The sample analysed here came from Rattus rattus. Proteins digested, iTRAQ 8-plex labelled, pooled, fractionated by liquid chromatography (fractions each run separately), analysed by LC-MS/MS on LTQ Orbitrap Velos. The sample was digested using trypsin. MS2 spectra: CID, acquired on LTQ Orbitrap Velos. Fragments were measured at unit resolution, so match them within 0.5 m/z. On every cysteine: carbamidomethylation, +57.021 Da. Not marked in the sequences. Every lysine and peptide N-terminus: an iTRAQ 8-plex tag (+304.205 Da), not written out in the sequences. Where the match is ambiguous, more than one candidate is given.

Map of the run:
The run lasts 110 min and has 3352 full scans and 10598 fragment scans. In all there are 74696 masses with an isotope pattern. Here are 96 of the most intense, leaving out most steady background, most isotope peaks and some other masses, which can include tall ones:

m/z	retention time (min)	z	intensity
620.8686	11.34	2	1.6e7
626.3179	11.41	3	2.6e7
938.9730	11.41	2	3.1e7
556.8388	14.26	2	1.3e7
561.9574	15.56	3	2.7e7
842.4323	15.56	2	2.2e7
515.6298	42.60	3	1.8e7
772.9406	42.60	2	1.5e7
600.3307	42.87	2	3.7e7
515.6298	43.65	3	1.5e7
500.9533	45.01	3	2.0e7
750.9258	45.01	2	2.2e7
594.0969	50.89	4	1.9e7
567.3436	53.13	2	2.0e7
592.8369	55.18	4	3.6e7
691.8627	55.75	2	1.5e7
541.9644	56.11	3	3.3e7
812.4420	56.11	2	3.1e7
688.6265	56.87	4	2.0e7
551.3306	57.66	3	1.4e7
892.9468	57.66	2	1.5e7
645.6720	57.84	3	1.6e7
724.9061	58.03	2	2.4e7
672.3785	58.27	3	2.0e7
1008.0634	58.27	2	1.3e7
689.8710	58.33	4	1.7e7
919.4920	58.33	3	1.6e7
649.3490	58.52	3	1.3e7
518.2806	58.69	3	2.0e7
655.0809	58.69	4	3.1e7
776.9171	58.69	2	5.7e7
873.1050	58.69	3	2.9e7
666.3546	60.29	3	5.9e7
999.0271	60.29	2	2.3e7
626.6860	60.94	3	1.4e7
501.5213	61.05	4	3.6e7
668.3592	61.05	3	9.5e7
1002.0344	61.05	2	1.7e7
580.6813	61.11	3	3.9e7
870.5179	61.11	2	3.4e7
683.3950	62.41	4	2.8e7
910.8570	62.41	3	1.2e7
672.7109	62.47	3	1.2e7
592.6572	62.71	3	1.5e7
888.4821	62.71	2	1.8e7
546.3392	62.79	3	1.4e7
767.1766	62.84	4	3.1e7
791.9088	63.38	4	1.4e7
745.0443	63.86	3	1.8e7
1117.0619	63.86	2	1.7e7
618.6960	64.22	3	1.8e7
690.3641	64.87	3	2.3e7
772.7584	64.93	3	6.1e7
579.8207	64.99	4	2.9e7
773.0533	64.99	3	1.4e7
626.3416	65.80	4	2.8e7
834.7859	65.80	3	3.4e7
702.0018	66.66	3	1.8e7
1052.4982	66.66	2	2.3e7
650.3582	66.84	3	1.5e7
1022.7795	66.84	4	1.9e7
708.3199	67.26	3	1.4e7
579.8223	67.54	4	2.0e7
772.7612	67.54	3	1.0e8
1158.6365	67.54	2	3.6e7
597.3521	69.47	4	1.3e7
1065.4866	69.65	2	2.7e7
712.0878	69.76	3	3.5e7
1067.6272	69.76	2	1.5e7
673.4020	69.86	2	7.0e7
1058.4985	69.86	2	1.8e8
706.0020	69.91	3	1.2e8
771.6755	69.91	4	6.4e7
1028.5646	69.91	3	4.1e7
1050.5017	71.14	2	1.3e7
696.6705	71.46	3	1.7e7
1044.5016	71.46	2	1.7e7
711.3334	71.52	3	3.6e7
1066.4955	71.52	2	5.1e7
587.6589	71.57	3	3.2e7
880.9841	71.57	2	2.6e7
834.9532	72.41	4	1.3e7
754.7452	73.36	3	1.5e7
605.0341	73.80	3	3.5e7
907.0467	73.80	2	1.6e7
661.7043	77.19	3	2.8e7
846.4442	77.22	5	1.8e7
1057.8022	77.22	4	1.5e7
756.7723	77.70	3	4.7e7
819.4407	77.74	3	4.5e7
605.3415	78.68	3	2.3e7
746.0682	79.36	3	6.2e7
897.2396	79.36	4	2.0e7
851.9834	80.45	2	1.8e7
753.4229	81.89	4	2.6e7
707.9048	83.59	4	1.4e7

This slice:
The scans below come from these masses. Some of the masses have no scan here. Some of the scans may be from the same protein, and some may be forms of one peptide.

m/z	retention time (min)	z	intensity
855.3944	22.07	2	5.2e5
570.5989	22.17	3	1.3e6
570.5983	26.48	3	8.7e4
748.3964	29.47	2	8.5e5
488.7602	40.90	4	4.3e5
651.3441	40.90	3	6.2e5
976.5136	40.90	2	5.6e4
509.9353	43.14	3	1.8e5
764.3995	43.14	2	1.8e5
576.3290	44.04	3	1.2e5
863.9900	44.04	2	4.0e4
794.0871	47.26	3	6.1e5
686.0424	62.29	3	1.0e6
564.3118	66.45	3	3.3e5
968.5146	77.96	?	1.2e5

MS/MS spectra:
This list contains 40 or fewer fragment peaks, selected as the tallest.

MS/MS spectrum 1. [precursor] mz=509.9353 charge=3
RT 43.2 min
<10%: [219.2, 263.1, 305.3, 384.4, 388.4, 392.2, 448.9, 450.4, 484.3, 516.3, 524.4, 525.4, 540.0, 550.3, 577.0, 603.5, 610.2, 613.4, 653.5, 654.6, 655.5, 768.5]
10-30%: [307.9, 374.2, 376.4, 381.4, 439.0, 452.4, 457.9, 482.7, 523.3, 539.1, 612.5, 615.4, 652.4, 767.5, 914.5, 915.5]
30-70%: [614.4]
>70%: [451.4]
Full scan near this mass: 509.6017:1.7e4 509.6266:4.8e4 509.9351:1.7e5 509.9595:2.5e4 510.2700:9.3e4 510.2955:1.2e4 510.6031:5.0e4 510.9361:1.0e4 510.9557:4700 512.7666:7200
Peptide: AFEDM[+15.9949]YK, 0.99
Protein: Tudor domain-containing protein 7 (Tdrd7, Q9R1R4, Rattus norvegicus)
Matched peaks: y2^2+ (307.9) | b1 (376.4) | y3^2+ (381.4) | b4^2+ (384.4) | y4^2+ (439.0) | b5-18^2+ (448.9) | y1 (451.4) | y1 isotope (452.4) | b5^2+ (457.9) | b2 (523.3) | b2 isotope (524.4) | b6^2+ (539.1) | y6^2+ (577.0) | y2 (614.4) | y2 isotope (615.4) | b3 (652.4) | b3 isotope (653.5) | b4 (767.5) | b4 isotope (768.5) | b5 (914.5) | b5 isotope (915.5)

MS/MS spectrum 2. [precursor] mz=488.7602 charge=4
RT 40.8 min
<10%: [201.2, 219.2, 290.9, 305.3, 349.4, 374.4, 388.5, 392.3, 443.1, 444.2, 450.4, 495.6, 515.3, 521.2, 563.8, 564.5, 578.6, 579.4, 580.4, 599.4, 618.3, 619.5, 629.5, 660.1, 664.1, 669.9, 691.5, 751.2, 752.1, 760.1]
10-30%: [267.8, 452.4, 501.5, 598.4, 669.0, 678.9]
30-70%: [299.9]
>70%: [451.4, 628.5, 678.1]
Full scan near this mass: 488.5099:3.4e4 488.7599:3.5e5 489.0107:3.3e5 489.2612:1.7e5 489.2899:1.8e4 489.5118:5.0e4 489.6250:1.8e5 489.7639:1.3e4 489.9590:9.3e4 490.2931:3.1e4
Peptide: SPEEHLEEVM[+15.9949]K, 0.99
Protein: Tyrosine-protein kinase BAZ1B (Baz1b, A6J0E2, Rattus norvegicus)
Matched peaks: y2^2+ (299.9) | b1 (392.3) | y1 (451.4) | y1 isotope (452.4) | y2-18 (580.4) | y2 (598.4) | y2 isotope (599.4) | b3 (618.3) | b8^2+ (628.5) | b9-18^2+ (669.0) | b9^2+ (678.1)

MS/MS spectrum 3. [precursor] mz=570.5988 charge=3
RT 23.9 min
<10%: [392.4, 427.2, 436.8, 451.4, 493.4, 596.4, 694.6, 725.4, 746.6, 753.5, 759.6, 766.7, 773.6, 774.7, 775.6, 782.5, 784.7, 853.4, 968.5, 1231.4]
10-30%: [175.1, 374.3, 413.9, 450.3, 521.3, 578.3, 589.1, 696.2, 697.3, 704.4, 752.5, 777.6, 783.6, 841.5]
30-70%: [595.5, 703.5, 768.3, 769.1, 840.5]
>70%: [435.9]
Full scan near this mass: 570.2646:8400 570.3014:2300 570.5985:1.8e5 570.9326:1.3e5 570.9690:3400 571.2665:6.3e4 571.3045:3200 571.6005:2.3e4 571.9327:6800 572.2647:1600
Peptide: SEGFDTYRCDR, 0.99
Protein: Proliferating cell nuclear antigen (Pcna, P04961, Rattus norvegicus)
Matched peaks: y1 (175.1) | b1 (392.4) | y6^2+ (435.9) | y3 (450.3) | b2 (521.3) | b3 (578.3) | y9^2+ (595.5) | b4 (725.4) | b10-18^2+ (759.6) | b10^2+ (768.3) | b5 (840.5) | b5 isotope (841.5) | y6-17 (853.4) | y7-17 (968.5)

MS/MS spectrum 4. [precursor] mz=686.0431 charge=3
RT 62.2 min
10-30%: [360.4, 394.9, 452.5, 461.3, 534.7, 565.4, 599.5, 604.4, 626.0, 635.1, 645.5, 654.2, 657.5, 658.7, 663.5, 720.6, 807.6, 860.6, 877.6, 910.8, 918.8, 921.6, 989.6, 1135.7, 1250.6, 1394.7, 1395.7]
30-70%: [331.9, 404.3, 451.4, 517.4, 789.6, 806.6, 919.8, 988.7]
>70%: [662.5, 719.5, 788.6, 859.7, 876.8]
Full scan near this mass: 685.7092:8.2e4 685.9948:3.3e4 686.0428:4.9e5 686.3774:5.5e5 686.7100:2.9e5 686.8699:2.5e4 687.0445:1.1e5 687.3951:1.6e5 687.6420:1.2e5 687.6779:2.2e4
Peptide: VISALAEM[+15.9949]DSGPNK, 0.99
Protein: Kinesin-like protein KIF1A (Kif1a, F1M4A4, Rattus norvegicus)
Matched peaks: y3^2+ (331.9) | y4^2+ (360.4) | b5^2+ or y5-18^2+ (394.9) | b1 (404.3) | y1 (451.4) | y1 isotope (452.5) | y6^2+ (461.3) | b2 (517.4) | y7^2+ (534.7) | y2 (565.4) | y8^2+ (599.5) | b3 (604.4) | b9^2+ or y9-18^2+ (626.0) | y9^2+ (635.1) | y3-17 (645.5) | b4-18 (657.5) | b4-18 isotope (658.7) | y3 (662.5) | y3 isotope (663.5) | y4 (719.5) | y4 isotope (720.6) | b5 (788.6) | b5 isotope (789.6) | y5 (806.6) | y5 isotope (807.6) | b6 (859.7) | b6 isotope (860.6) | y6 (921.6) | b7 (988.7) | b7 isotope (989.6) | b8 (1135.7) | b9 or y9-18 (1250.6) | b11 (1394.7) | b11 isotope (1395.7)

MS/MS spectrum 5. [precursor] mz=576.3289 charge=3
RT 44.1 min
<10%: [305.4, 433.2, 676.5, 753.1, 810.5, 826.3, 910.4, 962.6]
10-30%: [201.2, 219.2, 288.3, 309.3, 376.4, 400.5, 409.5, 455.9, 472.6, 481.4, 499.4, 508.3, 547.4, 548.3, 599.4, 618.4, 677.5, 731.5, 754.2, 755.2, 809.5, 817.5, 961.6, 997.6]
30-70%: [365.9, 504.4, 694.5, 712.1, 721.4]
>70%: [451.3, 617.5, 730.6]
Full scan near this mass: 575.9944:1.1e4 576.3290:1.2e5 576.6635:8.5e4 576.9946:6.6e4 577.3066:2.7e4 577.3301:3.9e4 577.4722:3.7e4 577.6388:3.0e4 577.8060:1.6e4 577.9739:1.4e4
Peptide: AQIISTDENK, 0.99
Protein: Tudor domain-containing protein 7 (Tdrd7, Q9R1R4, Rattus norvegicus)
Matched peaks: b4^2+ (365.9) | b1 (376.4) | b5-18^2+ (400.5) | b5^2+ (409.5) | y1 (451.3) | y5^2+ (455.9) | y6^2+ (499.4) | b2 (504.4) | b3-18 (599.4) | b3 (617.5) | b3 isotope (618.4) | y9^2+ or y3-18 (676.5) | y3-17 (677.5) | y3 (694.5) | b4 (730.6) | b4 isotope (731.5) | y4 (809.5) | y4 isotope (810.5) | b5 (817.5) | y5 (910.4) | y6 (997.6)

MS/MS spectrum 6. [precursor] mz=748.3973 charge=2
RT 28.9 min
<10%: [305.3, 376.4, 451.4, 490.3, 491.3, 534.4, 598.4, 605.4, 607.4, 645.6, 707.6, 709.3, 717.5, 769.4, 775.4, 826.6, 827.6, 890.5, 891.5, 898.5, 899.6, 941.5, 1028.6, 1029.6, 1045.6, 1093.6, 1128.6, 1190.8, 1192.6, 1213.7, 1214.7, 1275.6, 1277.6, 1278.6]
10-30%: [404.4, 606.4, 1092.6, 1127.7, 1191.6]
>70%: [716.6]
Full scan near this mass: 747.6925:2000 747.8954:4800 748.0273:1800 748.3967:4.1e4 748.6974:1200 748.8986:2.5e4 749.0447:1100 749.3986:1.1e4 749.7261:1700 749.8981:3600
Peptide: VSDYEM[+15.9949]K, 0.99
Protein: Proliferating cell nuclear antigen (Pcna, P04961, Rattus norvegicus)
Matched peaks: a1 (376.4) | b1 (404.4) | y1 (451.4) | y2 (598.4) | b3 (606.4) | b3 isotope (607.4) | b4 (769.4) | y4 (890.5) | y4 isotope (891.5) | b5 (898.5) | b5 isotope (899.6) | b6 (1045.6) | y6 (1092.6) | y6 isotope (1093.6)

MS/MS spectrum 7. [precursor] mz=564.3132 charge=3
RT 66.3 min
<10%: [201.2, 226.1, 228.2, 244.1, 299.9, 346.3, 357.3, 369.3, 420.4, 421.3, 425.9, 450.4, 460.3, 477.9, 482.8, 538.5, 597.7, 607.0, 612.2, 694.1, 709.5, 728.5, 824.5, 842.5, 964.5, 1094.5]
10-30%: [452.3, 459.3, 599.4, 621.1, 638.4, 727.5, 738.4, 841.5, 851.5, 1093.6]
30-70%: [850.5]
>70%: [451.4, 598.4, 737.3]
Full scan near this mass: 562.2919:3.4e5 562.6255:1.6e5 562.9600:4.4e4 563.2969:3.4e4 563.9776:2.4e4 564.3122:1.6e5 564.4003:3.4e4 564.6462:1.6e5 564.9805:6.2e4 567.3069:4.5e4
Peptide: GYLPGTAEM[+15.9949]K, 0.70
Protein: BBSome complex member BBS2 (Bbs2, Q99MH9, Rattus norvegicus), if the peptide is right
Matched peaks: y1^2+ (226.1) | y2^2+ (299.9) | y5^2+ (450.4) | y1 (451.4) | y1 isotope (452.3) | b7^2+ (482.8) | b8-18^2+ (538.5) | y2 (598.4) | y2 isotope (599.4) | b9^2+ (621.1) | b3 (638.4) | y3-18 (709.5) | y3 (727.5) | y3 isotope (728.5) | b7 (964.5) | b8 (1093.6) | b8 isotope (1094.5)

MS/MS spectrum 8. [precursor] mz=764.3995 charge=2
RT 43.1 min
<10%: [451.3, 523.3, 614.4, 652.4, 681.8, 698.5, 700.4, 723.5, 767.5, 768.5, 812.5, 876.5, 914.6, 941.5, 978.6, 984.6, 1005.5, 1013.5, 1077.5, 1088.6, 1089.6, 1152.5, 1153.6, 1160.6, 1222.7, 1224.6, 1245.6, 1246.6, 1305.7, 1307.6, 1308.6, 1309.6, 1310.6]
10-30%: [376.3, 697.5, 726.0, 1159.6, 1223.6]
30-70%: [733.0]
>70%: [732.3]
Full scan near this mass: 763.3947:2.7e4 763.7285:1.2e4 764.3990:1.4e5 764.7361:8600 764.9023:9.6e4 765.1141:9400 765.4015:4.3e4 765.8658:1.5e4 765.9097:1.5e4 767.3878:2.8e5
Same neutral mass as scan 1, at another charge and at about the same time. Shared peaks include scan 1's b1, b2, b3, b4, b5, y1 and y2.
Peptide: AFEDM[+15.9949]YK, 0.90
Protein: Tudor domain-containing protein 7 (Tdrd7, Q9R1R4, Rattus norvegicus)
Matched peaks: b1 (376.3) | y1 (451.3) | b2 (523.3) | y2 (614.4) | b3 (652.4) | b4 (767.5) | b4 isotope (768.5) | y4 (876.5) | b5 (914.6) | y5 (1005.5) | b6 (1077.5) | y6 (1152.5) | y6 isotope (1153.6)

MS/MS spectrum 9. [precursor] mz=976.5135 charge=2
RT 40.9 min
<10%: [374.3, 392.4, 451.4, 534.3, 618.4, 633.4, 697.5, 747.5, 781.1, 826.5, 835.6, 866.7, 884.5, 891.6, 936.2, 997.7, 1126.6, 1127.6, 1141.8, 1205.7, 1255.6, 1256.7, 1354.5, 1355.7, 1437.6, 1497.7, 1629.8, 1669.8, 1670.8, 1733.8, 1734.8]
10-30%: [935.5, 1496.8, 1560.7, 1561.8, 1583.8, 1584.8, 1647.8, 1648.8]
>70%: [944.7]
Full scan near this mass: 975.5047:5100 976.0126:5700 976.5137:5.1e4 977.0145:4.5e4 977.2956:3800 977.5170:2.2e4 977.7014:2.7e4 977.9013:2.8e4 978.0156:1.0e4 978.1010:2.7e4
Same neutral mass as scan 2, at another charge and at about the same time. The peaks in common include that scan's b1, b3 and y1.
Peptide: SPEEHLEEVM[+15.9949]K, 0.99
Protein: Tyrosine-protein kinase BAZ1B (Baz1b, A6J0E2, Rattus norvegicus)
Matched peaks: b1 (392.4) | y1 (451.4) | b3 (618.4) | y3 (697.5) | b4 (747.5) | y10^2+ (781.1) | y4 (826.5) | b5 (884.5) | b6 (997.7) | b7 (1126.6) | b7 isotope (1127.6) | y7 (1205.7) | b8 (1255.6) | b8 isotope (1256.7) | y10 (1560.7) | y10 isotope (1561.8)

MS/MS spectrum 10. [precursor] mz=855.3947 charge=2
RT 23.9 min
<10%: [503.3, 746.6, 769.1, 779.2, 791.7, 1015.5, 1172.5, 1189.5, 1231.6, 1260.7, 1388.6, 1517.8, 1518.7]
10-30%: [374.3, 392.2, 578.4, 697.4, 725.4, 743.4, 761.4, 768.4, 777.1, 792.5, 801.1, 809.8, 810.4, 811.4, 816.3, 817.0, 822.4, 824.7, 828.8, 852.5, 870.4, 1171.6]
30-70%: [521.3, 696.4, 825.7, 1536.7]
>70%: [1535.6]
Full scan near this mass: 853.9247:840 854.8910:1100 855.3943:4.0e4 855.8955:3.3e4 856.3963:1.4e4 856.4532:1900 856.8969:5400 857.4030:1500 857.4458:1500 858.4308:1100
Same neutral mass as scan 3, at another charge and at about the same time. Recurring here: that scan's b1, b2, b3, b4 and b10^2+.
Peptide: SEGFDTYRCDR, 0.99
Protein: Proliferating cell nuclear antigen (Pcna, P04961, Rattus norvegicus)
Matched peaks: b1 (392.2) | b2-18 (503.3) | b2 (521.3) | b3 (578.4) | b4 (725.4) | b10^2+ (768.4) | b5-18 (822.4) | y6-18 (852.5) | y6 (870.4) | y9-18 (1171.6) | y9-18 isotope (1172.5) | y9 (1189.5) | b8 (1260.7) | b10-18 (1517.8) | b10-17 (1518.7) | b10 (1535.6) | b10 isotope (1536.7)

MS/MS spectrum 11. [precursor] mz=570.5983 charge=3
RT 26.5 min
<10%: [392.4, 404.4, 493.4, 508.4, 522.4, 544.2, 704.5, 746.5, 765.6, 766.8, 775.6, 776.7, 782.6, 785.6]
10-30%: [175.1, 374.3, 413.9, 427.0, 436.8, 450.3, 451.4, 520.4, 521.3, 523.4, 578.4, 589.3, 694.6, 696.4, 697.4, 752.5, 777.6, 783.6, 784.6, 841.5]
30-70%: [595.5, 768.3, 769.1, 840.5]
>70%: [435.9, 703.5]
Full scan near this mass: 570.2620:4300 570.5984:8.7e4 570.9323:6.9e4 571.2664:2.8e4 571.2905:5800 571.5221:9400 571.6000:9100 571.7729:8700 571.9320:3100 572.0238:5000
The same precursor as scan 3, but 3 min later. Recurring here: scan 3's b1, b3, b5, b10^2+, y1, y3, y6^2+ and y9^2+.
Peptide: SEGFDTYRCDR, 0.99
Protein: Proliferating cell nuclear antigen (Pcna, P04961, Rattus norvegicus)
Matched peaks: y1 (175.1) | b1 (392.4) | y6^2+ (435.9) | y3 (450.3) | b3 (578.4) | y4-17 (589.3) | y9^2+ (595.5) | b10^2+ (768.3) | b5 (840.5) | b5 isotope (841.5)

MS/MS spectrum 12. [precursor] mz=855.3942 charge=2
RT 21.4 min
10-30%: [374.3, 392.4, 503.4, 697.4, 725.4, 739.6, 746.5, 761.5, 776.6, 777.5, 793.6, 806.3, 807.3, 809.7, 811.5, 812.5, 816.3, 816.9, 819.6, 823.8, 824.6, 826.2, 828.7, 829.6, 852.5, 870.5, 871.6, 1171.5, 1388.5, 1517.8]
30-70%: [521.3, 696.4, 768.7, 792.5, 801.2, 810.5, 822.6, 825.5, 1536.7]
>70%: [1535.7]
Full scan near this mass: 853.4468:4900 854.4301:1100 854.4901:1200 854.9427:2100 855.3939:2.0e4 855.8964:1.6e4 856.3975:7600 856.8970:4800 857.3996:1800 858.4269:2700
Same neutral mass as scan 3, at another charge, but 3 min earlier. Shared peaks include that scan's b1, b2, b4 and b10^2+.
Peptide: SEGFDTYRCDR, 0.98
Protein: Proliferating cell nuclear antigen (Pcna, P04961, Rattus norvegicus)
Matched peaks: b1 (392.4) | b2-18 (503.4) | b2 (521.3) | b4 (725.4) | b10^2+ (768.7) | y6-18 (852.5) | y6 (870.5) | y6 isotope (871.6) | y9-18 (1171.5) | b10-18 (1517.8) | b10 (1535.7) | b10 isotope (1536.7)

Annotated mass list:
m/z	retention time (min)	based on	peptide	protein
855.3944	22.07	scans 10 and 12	SEGFDTYRCDR	Pcna
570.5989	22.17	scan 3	SEGFDTYRCDR	Pcna
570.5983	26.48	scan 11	SEGFDTYRCDR	Pcna
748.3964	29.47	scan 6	VSDYEM[+15.9949]K	Pcna
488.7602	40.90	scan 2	SPEEHLEEVM[+15.9949]K	Baz1b
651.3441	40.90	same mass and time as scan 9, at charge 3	SPEEHLEEVM[+15.9949]K	Baz1b
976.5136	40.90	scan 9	SPEEHLEEVM[+15.9949]K	Baz1b
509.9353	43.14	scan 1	AFEDM[+15.9949]YK	Tdrd7
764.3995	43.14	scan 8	AFEDM[+15.9949]YK	Tdrd7
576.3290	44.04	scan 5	AQIISTDENK	Tdrd7
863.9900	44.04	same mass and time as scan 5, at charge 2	AQIISTDENK	Tdrd7
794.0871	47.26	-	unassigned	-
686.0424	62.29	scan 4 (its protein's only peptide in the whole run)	VISALAEM[+15.9949]DSGPNK	Kif1a (rests on one peptide)
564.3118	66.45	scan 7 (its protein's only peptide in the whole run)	GYLPGTAEM[+15.9949]K (uncertain)	Bbs2, if the peptide is right (rests on one peptide)
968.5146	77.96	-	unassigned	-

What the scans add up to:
- Scans 1, 5 and 8: 2 peptides of Tudor domain-containing protein 7 (Tdrd7, Q9R1R4, Rattus norvegicus). These scans cover residues 379-385 and 547-556 of its 1113 residues.
- Scans 3, 6, 10, 11 and 12: 2 peptides of Proliferating cell nuclear antigen (Pcna, P04961, Rattus norvegicus). These scans cover residues 54-64 and 111-117 of its 261 residues.